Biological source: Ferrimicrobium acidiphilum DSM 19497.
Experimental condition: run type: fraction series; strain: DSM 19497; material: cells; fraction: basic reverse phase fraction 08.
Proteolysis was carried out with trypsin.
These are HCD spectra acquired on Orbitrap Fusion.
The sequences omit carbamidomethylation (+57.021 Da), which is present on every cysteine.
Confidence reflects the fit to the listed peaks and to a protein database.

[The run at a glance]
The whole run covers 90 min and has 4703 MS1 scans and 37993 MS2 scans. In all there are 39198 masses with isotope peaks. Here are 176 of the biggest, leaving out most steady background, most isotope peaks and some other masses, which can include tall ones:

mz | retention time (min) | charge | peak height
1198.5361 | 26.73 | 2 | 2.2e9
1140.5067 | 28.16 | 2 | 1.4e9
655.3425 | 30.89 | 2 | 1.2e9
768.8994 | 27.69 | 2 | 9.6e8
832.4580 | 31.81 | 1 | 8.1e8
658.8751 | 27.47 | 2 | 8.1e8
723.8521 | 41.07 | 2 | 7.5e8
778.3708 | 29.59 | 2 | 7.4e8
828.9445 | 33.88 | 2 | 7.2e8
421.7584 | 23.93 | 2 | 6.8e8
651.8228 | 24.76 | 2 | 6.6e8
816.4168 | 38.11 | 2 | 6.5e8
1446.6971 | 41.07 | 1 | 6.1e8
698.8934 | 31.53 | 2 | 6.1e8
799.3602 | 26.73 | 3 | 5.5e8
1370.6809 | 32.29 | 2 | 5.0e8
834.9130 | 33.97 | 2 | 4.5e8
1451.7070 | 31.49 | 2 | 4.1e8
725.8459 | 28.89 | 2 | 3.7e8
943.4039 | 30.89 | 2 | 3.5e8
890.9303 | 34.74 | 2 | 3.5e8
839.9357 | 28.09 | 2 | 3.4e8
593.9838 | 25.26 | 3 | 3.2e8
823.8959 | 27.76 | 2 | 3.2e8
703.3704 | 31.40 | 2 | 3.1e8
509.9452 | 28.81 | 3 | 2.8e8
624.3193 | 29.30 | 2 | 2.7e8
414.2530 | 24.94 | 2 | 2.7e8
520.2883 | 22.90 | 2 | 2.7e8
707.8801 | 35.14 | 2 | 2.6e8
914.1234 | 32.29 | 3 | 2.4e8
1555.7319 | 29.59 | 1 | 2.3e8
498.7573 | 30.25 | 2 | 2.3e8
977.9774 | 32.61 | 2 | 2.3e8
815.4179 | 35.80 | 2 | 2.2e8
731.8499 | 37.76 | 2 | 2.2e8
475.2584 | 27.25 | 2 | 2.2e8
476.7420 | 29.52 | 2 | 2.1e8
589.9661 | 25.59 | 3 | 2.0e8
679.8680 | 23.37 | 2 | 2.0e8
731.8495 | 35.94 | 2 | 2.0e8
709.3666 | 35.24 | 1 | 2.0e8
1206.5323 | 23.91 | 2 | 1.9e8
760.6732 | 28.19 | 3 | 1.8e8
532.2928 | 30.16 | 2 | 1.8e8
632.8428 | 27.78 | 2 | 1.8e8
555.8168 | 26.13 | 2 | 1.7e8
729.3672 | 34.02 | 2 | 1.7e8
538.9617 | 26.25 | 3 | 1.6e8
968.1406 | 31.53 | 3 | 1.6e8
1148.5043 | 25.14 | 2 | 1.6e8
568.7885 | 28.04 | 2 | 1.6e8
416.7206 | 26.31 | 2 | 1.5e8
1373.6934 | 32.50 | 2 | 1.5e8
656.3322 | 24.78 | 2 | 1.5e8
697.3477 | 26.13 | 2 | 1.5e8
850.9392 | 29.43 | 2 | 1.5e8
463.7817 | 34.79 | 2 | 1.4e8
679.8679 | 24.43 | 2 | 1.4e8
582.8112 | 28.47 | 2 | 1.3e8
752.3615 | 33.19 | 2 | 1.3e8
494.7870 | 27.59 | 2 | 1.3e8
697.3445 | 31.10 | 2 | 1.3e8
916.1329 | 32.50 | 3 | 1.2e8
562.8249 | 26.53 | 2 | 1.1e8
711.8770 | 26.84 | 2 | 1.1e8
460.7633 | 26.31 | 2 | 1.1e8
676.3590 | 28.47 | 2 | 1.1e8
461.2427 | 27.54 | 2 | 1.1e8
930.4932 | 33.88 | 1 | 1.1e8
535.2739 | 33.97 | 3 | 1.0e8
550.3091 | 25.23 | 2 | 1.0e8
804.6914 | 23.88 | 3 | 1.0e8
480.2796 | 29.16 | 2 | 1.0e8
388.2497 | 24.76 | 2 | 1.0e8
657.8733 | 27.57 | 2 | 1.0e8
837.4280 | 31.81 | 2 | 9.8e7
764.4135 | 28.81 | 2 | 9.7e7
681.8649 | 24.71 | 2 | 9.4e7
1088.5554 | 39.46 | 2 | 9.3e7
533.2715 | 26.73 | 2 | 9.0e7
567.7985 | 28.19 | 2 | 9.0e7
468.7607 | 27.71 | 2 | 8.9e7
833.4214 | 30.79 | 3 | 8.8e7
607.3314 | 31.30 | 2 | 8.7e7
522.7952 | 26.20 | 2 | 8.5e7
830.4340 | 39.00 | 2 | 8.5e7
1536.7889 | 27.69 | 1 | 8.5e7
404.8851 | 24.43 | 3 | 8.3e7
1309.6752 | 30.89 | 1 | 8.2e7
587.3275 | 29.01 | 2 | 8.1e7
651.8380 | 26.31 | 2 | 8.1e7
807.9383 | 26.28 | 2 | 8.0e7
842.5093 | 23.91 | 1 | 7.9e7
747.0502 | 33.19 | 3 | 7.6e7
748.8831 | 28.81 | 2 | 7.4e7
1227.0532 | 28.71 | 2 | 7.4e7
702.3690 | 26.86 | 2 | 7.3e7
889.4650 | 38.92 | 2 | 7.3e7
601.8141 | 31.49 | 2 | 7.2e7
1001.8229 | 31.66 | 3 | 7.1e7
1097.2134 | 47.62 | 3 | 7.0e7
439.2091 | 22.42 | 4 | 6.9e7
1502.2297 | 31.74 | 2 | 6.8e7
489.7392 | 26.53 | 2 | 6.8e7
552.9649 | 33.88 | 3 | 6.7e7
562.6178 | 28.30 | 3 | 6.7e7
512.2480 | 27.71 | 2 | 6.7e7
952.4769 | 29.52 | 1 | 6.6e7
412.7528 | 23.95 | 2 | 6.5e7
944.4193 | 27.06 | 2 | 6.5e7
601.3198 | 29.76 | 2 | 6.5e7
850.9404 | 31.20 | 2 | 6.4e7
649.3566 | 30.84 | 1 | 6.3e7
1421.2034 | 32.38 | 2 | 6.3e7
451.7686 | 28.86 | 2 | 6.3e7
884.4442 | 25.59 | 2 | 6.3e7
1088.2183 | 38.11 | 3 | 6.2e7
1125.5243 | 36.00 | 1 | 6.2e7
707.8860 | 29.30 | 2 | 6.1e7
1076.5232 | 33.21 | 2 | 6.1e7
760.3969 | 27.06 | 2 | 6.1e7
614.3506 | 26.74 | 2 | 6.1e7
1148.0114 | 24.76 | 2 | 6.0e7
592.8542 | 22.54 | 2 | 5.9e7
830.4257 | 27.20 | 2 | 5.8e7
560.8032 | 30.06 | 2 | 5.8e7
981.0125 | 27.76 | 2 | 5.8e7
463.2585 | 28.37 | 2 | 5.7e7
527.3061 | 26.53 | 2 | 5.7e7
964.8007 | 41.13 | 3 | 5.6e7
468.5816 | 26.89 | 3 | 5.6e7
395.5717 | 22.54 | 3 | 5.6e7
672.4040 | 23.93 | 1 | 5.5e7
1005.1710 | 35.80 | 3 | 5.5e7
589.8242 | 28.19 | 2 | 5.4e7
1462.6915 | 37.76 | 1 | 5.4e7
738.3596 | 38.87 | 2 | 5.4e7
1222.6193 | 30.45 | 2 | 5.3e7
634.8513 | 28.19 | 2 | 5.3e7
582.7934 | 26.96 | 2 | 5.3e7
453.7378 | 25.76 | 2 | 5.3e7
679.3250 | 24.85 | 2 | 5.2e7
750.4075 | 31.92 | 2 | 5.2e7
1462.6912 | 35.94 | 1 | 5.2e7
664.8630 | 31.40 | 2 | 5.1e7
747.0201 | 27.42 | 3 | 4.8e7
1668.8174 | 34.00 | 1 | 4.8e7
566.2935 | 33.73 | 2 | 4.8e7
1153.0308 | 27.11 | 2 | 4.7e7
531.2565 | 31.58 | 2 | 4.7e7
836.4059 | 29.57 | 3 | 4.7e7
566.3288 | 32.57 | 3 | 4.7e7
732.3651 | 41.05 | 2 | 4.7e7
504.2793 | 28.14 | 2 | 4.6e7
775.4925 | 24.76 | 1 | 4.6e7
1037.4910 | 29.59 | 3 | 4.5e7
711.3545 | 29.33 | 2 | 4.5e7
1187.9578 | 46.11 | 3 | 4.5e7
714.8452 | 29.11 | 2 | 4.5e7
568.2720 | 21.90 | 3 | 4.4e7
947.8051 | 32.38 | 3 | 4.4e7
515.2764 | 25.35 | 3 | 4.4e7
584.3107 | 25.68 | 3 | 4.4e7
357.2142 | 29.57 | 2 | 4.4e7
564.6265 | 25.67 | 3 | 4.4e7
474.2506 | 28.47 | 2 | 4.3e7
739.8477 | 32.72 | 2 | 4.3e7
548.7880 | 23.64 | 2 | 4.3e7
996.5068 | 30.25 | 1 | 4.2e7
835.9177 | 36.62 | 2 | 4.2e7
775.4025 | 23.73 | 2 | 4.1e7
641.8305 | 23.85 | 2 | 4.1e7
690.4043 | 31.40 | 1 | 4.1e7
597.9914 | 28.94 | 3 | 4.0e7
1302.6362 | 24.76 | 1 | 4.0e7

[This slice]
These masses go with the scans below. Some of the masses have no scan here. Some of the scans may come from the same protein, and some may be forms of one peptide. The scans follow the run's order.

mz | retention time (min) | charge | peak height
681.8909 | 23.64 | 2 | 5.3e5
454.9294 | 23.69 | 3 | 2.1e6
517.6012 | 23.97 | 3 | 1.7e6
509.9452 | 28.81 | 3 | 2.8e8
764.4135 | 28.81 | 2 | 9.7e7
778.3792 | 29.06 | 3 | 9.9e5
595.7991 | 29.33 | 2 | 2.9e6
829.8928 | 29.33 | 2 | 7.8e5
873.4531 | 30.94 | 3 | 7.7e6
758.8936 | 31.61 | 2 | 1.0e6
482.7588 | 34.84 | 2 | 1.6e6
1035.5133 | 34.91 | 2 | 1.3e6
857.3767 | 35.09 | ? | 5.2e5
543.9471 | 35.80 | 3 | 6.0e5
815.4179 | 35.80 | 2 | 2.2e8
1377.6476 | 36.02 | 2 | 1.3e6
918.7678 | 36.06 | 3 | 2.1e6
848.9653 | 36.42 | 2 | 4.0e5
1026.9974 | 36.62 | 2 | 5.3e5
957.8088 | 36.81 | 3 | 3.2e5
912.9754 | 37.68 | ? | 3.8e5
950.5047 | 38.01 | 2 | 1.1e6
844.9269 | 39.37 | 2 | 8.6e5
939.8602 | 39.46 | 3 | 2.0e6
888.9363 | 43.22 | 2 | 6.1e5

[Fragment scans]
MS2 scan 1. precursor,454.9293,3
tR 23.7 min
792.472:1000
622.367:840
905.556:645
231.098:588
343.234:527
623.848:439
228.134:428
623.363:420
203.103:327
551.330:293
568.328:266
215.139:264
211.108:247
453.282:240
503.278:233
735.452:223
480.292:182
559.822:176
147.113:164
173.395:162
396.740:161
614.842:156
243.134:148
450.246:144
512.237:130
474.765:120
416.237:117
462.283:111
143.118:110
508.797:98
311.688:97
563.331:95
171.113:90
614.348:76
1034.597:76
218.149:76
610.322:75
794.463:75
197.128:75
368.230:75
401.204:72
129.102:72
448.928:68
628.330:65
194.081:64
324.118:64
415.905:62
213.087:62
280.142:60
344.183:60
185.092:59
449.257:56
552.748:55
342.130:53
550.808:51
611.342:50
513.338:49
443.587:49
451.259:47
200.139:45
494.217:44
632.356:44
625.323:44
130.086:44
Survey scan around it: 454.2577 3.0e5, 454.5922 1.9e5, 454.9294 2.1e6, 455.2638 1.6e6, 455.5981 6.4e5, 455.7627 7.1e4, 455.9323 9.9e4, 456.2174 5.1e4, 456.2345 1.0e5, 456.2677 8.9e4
Ions assigned:
147.113	y1
343.234	y3
480.292	y4
551.330	y5
622.367	y6
311.688	y6^2
735.452	y7
368.230	y7^2
792.472	y8
396.740	y8^2
905.556	y9
453.282	y9^2
1034.597	y10
568.328	y11^2
632.356	y12^2
228.134	b2
628.330	b6
129.102	y1-H2O
130.086	y1-NH3
462.283	y4-H2O
508.797	y10-H2O^2
623.848	y12-NH3^2
211.108	b2-NH3
610.322	b6-H2O
200.139	a2
448.928	precursor-H2O^3
449.257	precursor-NH3^3
143.118	internal LG-CO
171.113	internal LG
197.128	internal PV
203.103	internal TE-CO
213.087	internal TE-H2O
215.139	internal EL-CO
231.098	internal TE
243.134	internal EL
280.142	internal AAH
344.183	internal TEL
401.204	internal TELG
Suggested sequence: VQTELGLAAHPVK (99%)
Source protein: Alanine dehydrogenase (ala, A0A0D8FUM8)

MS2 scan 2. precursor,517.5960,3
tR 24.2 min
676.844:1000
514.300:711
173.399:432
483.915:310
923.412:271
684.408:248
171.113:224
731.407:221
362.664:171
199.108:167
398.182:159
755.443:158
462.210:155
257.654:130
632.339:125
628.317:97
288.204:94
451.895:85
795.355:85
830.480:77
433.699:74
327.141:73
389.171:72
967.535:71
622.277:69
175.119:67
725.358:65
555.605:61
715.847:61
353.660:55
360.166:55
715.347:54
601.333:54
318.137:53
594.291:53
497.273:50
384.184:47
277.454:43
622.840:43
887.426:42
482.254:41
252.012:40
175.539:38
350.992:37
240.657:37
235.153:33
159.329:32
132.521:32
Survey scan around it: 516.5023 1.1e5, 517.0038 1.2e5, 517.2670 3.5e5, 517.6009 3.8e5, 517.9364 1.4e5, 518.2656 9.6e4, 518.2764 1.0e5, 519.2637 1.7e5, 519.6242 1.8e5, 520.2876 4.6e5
Ions assigned:
175.119	y1
632.339	y6
731.407	y7
830.480	y8
967.535	y9
628.317	y12^2
676.844	y13^2
483.915	y14^3
199.108	b2
171.113	a2
622.277	internal PGCAHV
Suggested sequence: TPPGCAHVVASALDR (99%)
Source protein: Arginine repressor (argR, A0A0D8FPX9)
Another precursor seems to contribute: NHHYTAAAGLPELR/3 at m/z 517.27, with y2 288.204, b3 389.171, y4 514.300, y6 684.408, y7 755.443, b7 795.355, b9 923.412

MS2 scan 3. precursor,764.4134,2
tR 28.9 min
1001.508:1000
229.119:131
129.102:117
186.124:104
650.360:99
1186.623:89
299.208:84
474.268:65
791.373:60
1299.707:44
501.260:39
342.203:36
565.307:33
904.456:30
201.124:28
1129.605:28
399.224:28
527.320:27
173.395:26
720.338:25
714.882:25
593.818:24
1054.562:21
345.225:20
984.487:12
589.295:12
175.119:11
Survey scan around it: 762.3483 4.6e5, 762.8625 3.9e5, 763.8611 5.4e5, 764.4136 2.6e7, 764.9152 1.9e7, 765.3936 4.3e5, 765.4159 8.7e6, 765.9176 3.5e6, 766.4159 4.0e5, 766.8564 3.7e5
Ions assigned:
175.119	y1
345.225	y3
474.268	y4
589.295	y5
720.338	y6
791.373	y7
904.456	y8
1001.508	y9
501.260	y9^2
1129.605	y10
565.307	y10^2
1186.623	y11
593.818	y11^2
1299.707	y12
650.360	y12^2
714.882	y13^2
229.119	b2
342.203	b3
399.224	b4
527.320	b5
1054.562	b10
984.487	y9-NH3
201.124	a2
186.124	internal GK
299.208	internal LGK
Suggested sequence: VELGKPIAMDEGLR (99%)
Source protein: Elongation factor Tu (tuf, A0A0D8FWX0)

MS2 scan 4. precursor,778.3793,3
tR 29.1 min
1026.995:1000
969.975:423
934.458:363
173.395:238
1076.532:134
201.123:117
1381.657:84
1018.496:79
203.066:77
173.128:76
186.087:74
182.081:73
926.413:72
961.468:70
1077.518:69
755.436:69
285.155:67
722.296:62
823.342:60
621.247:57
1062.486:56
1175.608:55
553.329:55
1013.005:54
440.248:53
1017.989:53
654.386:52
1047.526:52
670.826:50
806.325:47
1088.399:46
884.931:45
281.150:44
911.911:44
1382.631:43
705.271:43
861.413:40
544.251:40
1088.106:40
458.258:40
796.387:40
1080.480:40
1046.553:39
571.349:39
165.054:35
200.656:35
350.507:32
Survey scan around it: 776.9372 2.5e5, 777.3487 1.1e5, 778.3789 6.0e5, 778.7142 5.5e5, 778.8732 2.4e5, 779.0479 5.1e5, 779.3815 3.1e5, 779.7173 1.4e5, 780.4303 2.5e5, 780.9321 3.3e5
Ions assigned:
182.081	y1
281.150	y2
186.087	b2
285.155	b3
544.251	b5
796.387	b15^2
934.458	b17^2
969.975	b18^2
1026.995	b19^2
1076.532	b20^2
861.413	b16-NH3^2
961.468	b18-NH3^2
1017.989	b19-H2O^2
1018.496	b19-NH3^2
173.128	internal SI-CO
201.123	internal SI
Suggested sequence: GQVVCKPGSITPHTEFEANVY (90%)
Source protein: Elongation factor Tu (tuf, A0A0D8FWX0)

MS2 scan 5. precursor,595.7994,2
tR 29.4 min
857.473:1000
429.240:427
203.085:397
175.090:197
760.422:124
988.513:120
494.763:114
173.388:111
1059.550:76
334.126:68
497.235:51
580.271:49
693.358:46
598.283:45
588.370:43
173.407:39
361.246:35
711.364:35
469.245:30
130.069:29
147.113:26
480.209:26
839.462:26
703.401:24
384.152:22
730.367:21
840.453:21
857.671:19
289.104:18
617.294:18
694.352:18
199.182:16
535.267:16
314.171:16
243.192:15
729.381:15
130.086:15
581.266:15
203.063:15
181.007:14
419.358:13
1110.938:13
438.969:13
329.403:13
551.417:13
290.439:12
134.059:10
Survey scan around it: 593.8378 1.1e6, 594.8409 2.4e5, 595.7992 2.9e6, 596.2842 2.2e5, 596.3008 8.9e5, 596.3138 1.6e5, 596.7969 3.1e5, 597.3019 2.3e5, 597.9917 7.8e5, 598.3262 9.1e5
Ions assigned:
147.113	y1
361.246	y3
588.370	y5
703.401	y6
760.422	y7
857.473	y8
429.240	y8^2
988.513	y9
494.763	y9^2
1059.550	y10
203.085	b2
334.126	b3
130.086	y1-NH3
839.462	y8-H2O
840.453	y8-NH3
175.090	a2
384.152	internal PGDN
497.235	internal PGDNI
598.283	internal PGDNIT
Suggested sequence: MAMPGDNITIK (99%)
Source protein: Elongation factor Tu (tuf, A0A0D8FWX0)

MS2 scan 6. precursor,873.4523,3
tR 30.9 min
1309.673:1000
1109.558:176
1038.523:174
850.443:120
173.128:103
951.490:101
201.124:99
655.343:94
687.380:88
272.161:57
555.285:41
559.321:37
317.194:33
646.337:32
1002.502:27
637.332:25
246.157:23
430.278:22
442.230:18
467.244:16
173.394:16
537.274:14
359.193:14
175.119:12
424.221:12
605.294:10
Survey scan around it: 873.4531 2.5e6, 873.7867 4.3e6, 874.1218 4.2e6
Ions assigned:
655.343	y11^2
1309.673	b14
646.337	y11-H2O^2
173.128	internal SI-CO
201.124	internal SI
272.161	internal ASI
Suggested sequence: GPGGASIYAIPDLPRDQISTEGYLK (60%)
Source protein: Arginine repressor (argR, A0A0D8FPX9), if the peptide is right

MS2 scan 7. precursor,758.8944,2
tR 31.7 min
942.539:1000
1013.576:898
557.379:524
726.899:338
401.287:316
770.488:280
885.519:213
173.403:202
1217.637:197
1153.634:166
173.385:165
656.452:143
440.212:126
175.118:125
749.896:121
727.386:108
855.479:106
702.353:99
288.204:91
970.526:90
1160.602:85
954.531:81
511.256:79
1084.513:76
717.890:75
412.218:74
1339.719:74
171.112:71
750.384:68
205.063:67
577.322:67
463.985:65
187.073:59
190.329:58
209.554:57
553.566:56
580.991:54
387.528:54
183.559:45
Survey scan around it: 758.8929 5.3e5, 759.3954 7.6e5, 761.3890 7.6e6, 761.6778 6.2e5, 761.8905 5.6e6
Ions assigned:
175.118	y1
288.204	y2
401.287	y3
557.379	y5
656.452	y6
770.488	y7
885.519	y8
942.539	y9
1013.576	y10
1160.602	y11
1217.637	y12
702.353	y14^2
171.112	b2
1153.634	y12-CH4SO
440.212	b5-CH4SO
511.256	b6-CH4SO
726.899	precursor-CH4SO^2
749.896	precursor-H2O^2
750.384	precursor-NH3^2
187.073	internal GE
205.063	internal GM[Oxidation]
Suggested sequence: LGEGM[Oxidation]AGDNVGVLLR (99%)
Source protein: Elongation factor Tu (tuf, A0A0D8FWX0)

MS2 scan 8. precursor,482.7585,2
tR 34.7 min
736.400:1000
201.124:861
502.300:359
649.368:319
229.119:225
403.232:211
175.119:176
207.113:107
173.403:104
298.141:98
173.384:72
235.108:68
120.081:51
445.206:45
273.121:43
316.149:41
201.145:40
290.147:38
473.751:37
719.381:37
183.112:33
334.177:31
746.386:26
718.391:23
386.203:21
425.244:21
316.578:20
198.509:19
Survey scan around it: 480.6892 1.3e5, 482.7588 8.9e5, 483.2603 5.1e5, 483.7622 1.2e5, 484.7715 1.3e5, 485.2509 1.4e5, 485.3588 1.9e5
Ions assigned:
175.119	y1
290.147	y2
403.232	y3
502.300	y4
649.368	y5
736.400	y6
425.244	y7^2
229.119	b2
316.149	b3
273.121	y2-NH3
386.203	y3-NH3
718.391	y6-H2O
719.381	y6-NH3
298.141	b3-H2O
445.206	b4-H2O
201.124	a2
473.751	precursor-H2O^2
207.113	internal SF-CO
235.108	internal SF
334.177	internal SFV
120.081	immonium F
Suggested sequence: DLSFVIDR (99%)
Source protein: Phenylalanine--tRNA ligase beta subunit (pheT, A0A0D8FSR6)

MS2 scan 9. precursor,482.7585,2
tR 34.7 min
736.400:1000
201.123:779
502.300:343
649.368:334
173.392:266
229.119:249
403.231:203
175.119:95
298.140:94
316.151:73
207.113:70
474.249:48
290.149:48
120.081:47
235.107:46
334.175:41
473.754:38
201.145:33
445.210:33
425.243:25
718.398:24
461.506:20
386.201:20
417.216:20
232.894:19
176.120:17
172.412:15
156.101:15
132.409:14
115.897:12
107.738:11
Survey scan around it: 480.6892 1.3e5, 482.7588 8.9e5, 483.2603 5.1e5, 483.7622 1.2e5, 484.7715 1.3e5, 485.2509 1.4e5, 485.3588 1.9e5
Same precursor as scan 8 and at about the same time. Shared peaks include that scan's b3, y1, y2, y3, y4, y5, y6 and y7^2.
Ions assigned:
175.119	y1
290.149	y2
403.231	y3
502.300	y4
649.368	y5
736.400	y6
425.243	y7^2
229.119	b2
316.151	b3
386.201	y3-NH3
298.140	b3-H2O
445.210	b4-H2O
201.123	a2
473.754	precursor-H2O^2
474.249	precursor-NH3^2
207.113	internal SF-CO
235.107	internal SF
334.175	internal SFV
120.081	immonium F
176.120	y1 iso1
Suggested sequence: DLSFVIDR (99%)
Source protein: Phenylalanine--tRNA ligase beta subunit (pheT, A0A0D8FSR6)

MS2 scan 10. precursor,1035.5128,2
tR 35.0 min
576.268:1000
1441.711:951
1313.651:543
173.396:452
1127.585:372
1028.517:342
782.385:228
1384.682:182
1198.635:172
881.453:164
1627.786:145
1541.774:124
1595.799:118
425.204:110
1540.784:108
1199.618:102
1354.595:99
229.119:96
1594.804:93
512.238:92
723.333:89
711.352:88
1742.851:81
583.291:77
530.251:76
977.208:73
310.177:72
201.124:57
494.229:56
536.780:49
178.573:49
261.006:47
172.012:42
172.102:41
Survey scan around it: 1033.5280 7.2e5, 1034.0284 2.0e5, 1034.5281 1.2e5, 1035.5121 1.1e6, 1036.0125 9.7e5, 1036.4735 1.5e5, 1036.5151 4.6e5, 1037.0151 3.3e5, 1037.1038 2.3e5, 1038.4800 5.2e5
Ions assigned:
583.291	y5
711.352	y6
782.385	y7
881.453	y8
1028.517	y9
1127.585	y10
1198.635	y11
1313.651	y12
1384.682	y13
1441.711	y14
1540.784	y15
1627.786	y16
1742.851	y17
229.119	b2
530.251	b5
310.177	b3-H2O
425.204	b4-H2O
512.238	b5-H2O
201.124	a2
Suggested sequence: EVVDSVGAN[Deamidated]AVFVAQSYTGR (98%)
Source protein: Electron transfer flavoprotein subunit alpha (etfA, A0A0D8FSW0)

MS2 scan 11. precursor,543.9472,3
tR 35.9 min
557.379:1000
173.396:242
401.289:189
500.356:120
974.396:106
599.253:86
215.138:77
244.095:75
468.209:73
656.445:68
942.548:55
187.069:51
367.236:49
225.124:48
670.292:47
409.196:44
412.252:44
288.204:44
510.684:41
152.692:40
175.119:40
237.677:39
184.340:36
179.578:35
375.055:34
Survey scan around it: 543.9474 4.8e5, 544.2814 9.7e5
Relative to scan 7, the neutral mass is about 113.05 Da heavier. Shared peaks include that scan's y1, y2, y3, y5, y6 and y9.
Ions assigned:
175.119	y1
288.204	y2
401.289	y3
500.356	y4
557.379	y5
656.445	y6
942.548	y9
974.396	b10
225.124	b2-H2O
468.209	b5-H2O
599.253	b6-H2O
670.292	b7-H2O
215.138	a2
244.095	internal GEG
Suggested sequence: ELGEGMAGDNVGVLLR (90%)
Source protein: Elongation factor Tu (tuf, A0A0D8FWX0)

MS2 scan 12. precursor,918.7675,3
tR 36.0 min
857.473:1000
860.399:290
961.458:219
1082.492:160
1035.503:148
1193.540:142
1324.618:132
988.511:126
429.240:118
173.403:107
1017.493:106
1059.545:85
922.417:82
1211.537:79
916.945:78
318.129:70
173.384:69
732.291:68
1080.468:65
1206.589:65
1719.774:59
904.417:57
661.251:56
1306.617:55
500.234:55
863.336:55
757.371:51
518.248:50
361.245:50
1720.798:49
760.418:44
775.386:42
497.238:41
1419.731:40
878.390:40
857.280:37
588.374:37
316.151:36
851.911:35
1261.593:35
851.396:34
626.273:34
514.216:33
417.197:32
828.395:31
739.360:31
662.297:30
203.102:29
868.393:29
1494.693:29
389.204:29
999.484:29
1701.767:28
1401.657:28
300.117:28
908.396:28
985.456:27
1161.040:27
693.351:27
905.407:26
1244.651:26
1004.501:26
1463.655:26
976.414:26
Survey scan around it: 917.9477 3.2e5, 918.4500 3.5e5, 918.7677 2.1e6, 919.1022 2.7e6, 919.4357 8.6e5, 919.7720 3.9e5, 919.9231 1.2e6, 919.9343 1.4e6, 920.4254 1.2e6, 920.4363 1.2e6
Against scan 5, this peptide measures about 1563.70 Da heavier. Shared peaks include that scan's y3, y5, y7, y8, y8^2, y9 and y10.
Ions assigned:
361.245	y3
588.374	y5
760.418	y7
857.473	y8
429.240	y8^2
988.511	y9
1059.545	y10
1206.589	y11
1719.774	y16
860.399	y16^2
916.945	y17^2
203.102	b2
318.129	b3
417.197	b4
518.248	b5
662.297	b7
775.386	b8
922.417	b9
1035.503	b10
1261.593	b12
1701.767	y16-H2O
828.395	y16-CH4SO^2
851.396	y16-H2O^2
1161.040	y22-NH3^2
300.117	b3-H2O
500.234	b5-H2O
757.371	b8-H2O
904.417	b9-H2O
1017.493	b10-H2O
1401.657	b14-H2O
389.204	a4
316.151	internal TDV
497.238	internal PGDNI
514.216	internal PEGTE
661.251	internal PEGTEM[Oxidation]
Suggested sequence: TTDVTGSIM[Oxidation]LPEGTEM[Oxidation]AMPGDNITIK (99%)
Source protein: Elongation factor Tu (tuf, A0A0D8FWX0)

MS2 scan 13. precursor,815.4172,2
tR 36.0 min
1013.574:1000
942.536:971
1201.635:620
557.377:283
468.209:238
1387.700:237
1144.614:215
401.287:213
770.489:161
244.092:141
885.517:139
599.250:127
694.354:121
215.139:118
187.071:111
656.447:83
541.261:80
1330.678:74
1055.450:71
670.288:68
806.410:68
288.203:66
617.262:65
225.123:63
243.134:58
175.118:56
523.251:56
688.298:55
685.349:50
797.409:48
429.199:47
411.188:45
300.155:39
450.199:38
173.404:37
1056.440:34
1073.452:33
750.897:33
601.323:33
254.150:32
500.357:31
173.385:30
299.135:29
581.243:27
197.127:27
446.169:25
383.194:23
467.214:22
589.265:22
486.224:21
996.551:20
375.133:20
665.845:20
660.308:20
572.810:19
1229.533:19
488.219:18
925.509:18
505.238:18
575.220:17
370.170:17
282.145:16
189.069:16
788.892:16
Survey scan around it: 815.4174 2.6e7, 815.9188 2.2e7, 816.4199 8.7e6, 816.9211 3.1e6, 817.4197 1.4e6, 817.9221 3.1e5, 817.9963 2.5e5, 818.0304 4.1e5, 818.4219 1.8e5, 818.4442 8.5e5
Same neutral mass as scan 11, in a different charge state and at about the same time. The peaks in common include scan 11's y1, y2, y3, y4, y5, y6 and y9.
Ions assigned:
175.118	y1
288.203	y2
401.287	y3
500.357	y4
557.377	y5
656.447	y6
770.489	y7
885.517	y8
942.536	y9
1013.574	y10
1144.614	y11
572.810	y11^2
1201.635	y12
601.323	y12^2
1330.678	y13
665.845	y13^2
1387.700	y14
694.354	y14^2
750.897	y15^2
243.134	b2
300.155	b3
429.199	b4
486.224	b5
617.262	b6
688.298	b7
1073.452	b11
925.509	y9-NH3
996.551	y10-NH3
685.349	y14-H2O^2
225.123	b2-H2O
282.145	b3-H2O
411.188	b4-H2O
468.209	b5-H2O
599.250	b6-H2O
670.288	b7-H2O
1055.450	b11-H2O
1056.440	b11-NH3
215.139	a2
589.265	a6
806.410	precursor-H2O^2
187.071	internal GE
189.069	internal GM
244.092	internal GEG
375.133	internal GEGM
Suggested sequence: ELGEGMAGDNVGVLLR (99%)
Source protein: Elongation factor Tu (tuf, A0A0D8FWX0)

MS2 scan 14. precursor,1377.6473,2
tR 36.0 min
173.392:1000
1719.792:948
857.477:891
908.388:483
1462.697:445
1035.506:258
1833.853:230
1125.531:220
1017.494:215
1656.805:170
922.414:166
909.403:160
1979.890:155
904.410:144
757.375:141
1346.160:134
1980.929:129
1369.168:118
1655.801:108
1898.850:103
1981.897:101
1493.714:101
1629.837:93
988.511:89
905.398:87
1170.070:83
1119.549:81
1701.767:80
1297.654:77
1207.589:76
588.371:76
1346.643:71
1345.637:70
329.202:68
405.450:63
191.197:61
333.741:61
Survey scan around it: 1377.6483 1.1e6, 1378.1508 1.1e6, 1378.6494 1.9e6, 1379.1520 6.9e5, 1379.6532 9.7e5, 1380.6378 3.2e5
The same neutral mass as scan 12, in a different charge state and at about the same time. Shared peaks include scan 12's b9, b10, y5, y8, y9 and y16.
Ions assigned:
588.371	y5
857.477	y8
988.511	y9
1493.714	y14
1719.792	y16
1979.890	y18
922.414	b9
1035.506	b10
1655.801	y16-CH4SO
1701.767	y16-H2O
757.375	b8-H2O
904.410	b9-H2O
1017.494	b10-H2O
1656.805	y16-CH4SO iso1
Suggested sequence: TTDVTGSIM[Oxidation]LPEGTEM[Oxidation]AMPGDNITIK (85%)
Source protein: Elongation factor Tu (tuf, A0A0D8FWX0)

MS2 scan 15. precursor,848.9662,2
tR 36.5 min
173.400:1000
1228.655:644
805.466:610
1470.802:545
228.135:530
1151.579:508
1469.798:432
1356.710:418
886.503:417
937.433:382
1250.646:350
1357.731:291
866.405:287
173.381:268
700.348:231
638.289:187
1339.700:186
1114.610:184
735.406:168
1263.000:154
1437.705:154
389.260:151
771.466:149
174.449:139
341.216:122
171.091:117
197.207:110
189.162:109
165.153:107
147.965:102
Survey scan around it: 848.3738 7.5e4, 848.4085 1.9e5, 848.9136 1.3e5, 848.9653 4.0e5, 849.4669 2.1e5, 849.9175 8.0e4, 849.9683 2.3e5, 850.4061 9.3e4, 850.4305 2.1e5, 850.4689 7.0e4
Ions assigned:
771.466	y6
886.503	y7
1114.610	y9
1228.655	y10
1356.710	y11
1469.798	y12
735.406	y12^2
228.135	b2
341.216	b3
1339.700	y11-NH3
1470.802	y12 iso1
Suggested sequence: VQLQNDIDEQLLLR (90%)
Source protein: alpha-amylase (FEAC_27480, A0A0D8FQG2)
Another precursor seems to contribute: MESVVTIAEVANYDR/2 at m/z 848.91, with y5 638.289, y7 866.405, y8 937.433, y11 1250.646

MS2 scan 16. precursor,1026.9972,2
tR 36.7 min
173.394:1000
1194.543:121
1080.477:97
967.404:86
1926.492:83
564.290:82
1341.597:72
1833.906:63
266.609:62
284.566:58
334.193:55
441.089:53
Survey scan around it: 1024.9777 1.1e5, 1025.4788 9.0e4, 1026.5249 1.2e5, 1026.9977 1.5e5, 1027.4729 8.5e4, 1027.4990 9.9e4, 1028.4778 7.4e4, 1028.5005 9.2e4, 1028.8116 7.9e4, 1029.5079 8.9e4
Ions assigned:
967.404	y9
1080.477	y10
1194.543	y11
1341.597	y12
Suggested sequence: ILVEEQFNLADGAEAYDR (60%)
Source protein: Phthiocerol synthesis polyketide synthase type I PpsC (ppsC, A0A0D8FW97), if the peptide is right

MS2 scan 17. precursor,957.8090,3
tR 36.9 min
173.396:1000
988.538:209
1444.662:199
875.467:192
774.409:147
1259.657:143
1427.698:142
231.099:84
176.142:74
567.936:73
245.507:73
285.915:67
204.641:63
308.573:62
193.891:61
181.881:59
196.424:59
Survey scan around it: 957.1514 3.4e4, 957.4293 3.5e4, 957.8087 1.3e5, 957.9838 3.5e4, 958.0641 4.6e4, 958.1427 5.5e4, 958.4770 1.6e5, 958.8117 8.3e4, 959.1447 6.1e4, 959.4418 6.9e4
Ions assigned:
774.409	y8
875.467	y9
988.538	y10
1259.657	y13
1444.662	b13
Suggested sequence: EDGLFANERDPSLPADGVITGTGVIDGR (60%)
Source protein: Methylmalonyl-CoA carboxyltransferase 12S subunit (FEAC_22110, A0A0D8FUT2), if the peptide is right

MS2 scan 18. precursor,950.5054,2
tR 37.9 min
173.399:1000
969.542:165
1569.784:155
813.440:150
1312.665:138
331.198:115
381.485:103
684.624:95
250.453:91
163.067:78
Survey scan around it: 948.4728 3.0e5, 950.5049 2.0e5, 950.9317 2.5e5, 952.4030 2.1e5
Ions assigned:
331.198	y3
813.440	b7
969.542	b9
1312.665	b12
1569.784	b15
Suggested sequence: LRLESVDGVVDEGSIQAL (60%)
Source protein: Phenylalanine--tRNA ligase beta subunit (pheT, A0A0D8FSR6), if the peptide is right

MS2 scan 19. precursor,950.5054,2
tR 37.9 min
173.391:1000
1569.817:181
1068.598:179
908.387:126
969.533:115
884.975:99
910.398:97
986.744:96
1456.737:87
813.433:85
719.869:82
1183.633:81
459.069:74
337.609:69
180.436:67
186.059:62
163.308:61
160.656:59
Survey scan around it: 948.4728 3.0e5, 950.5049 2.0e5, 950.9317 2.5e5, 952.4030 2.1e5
Ions assigned:
813.433	b7
969.533	b9
1068.598	b10
1183.633	b11
1456.737	b14
1569.817	b15
719.869	b14-H2O^2
Suggested sequence: LRLESVDGVVDEGSIQAL (90%)
Source protein: Phenylalanine--tRNA ligase beta subunit (pheT, A0A0D8FSR6)

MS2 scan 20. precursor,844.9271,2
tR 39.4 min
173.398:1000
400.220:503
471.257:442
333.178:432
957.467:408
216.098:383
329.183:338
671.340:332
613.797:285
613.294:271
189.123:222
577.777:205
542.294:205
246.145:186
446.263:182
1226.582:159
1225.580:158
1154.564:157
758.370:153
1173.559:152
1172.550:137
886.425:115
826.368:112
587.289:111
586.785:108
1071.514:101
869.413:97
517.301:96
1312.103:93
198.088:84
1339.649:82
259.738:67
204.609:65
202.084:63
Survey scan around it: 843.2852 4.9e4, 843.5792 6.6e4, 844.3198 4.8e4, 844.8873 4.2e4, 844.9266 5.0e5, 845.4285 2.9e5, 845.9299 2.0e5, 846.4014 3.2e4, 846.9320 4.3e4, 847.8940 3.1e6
Ions assigned: none made
Suggested sequence: unidentified

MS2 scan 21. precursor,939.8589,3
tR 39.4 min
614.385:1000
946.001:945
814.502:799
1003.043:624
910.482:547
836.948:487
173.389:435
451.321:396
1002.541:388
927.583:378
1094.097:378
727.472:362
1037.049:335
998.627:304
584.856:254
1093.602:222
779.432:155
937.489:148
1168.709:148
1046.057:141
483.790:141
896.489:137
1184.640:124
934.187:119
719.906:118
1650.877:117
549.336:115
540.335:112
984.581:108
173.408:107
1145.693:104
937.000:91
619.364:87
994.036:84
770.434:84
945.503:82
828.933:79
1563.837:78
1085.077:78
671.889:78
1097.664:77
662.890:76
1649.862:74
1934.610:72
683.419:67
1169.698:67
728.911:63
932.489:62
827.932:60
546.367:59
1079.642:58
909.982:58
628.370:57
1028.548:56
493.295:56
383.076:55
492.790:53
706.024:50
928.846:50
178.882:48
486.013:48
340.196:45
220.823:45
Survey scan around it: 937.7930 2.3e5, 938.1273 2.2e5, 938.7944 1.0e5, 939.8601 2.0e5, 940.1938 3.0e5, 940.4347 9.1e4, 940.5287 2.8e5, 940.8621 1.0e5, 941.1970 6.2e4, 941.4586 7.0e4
Ions assigned: none made
Suggested sequence: unidentified

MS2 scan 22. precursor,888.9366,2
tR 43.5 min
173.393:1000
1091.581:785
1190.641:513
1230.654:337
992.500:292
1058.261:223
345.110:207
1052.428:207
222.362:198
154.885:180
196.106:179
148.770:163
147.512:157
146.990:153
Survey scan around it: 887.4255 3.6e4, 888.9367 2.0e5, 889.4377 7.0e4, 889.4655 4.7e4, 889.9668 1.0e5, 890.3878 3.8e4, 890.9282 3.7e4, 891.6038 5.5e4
Ions assigned:
992.500	y9
1091.581	y10
1190.641	y11
Suggested sequence: EDDGGLVVENLVFGGEK (60%)
Source protein: Electron transfer flavoprotein subunit alpha (etfA, A0A0D8FSW0), if the peptide is right

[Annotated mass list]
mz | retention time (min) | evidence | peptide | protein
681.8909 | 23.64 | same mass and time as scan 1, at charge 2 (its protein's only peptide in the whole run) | VQTELGLAAHPVK | ala (rests on one peptide)
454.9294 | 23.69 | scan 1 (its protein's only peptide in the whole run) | VQTELGLAAHPVK | ala (rests on one peptide)
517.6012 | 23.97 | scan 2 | TPPGCAHVVASALDR | argR
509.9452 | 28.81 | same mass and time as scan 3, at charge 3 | VELGKPIAMDEGLR | tuf
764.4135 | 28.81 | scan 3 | VELGKPIAMDEGLR | tuf
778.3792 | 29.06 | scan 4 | GQVVCKPGSITPHTEFEANVY | tuf
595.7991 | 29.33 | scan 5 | MAMPGDNITIK | tuf
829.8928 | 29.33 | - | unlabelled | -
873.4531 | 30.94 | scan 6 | GPGGASIYAIPDLPRDQISTEGYLK (uncertain) | argR, if the peptide is right
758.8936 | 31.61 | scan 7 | LGEGM[Oxidation]AGDNVGVLLR | tuf
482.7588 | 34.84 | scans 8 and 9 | DLSFVIDR | pheT
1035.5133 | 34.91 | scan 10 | EVVDSVGAN[Deamidated]AVFVAQSYTGR | etfA
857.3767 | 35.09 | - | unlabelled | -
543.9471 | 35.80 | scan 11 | ELGEGMAGDNVGVLLR | tuf
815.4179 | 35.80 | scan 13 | ELGEGMAGDNVGVLLR | tuf
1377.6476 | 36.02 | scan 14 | TTDVTGSIM[Oxidation]LPEGTEM[Oxidation]AMPGDNITIK | tuf
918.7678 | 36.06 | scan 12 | TTDVTGSIM[Oxidation]LPEGTEM[Oxidation]AMPGDNITIK | tuf
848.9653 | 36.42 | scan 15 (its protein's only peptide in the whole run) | VQLQNDIDEQLLLR | alpha-amylase (A0A0D8FQG2) (rests on one peptide)
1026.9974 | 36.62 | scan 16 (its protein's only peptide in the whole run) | ILVEEQFNLADGAEAYDR (uncertain) | ppsC, if the peptide is right (rests on one peptide)
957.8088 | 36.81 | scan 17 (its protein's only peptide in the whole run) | EDGLFANERDPSLPADGVITGTGVIDGR (uncertain) | Methylmalonyl-CoA carboxyltransferase 12S subunit (A0A0D8FUT2), if the peptide is right (rests on one peptide)
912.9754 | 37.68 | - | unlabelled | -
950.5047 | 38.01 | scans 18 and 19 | LRLESVDGVVDEGSIQAL | pheT
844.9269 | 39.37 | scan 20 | unlabelled | -
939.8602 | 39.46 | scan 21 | unlabelled | -
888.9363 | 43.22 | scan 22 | EDDGGLVVENLVFGGEK (uncertain) | etfA, if the peptide is right

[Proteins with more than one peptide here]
- Scans 3, 4, 5, 7, 11, 12, 13 and 14: 6 peptides of Elongation factor Tu (tuf, A0A0D8FWX0). These scans cover residues 266-281, 291-311 and 336-375 of its 395 residues.
- Scans 8, 9 and 19: 2 peptides of Phenylalanine--tRNA ligase beta subunit (pheT, A0A0D8FSR6). These scans cover residues 722-729 and 772-789 of its 807 residues. Scan 18 may belong here too.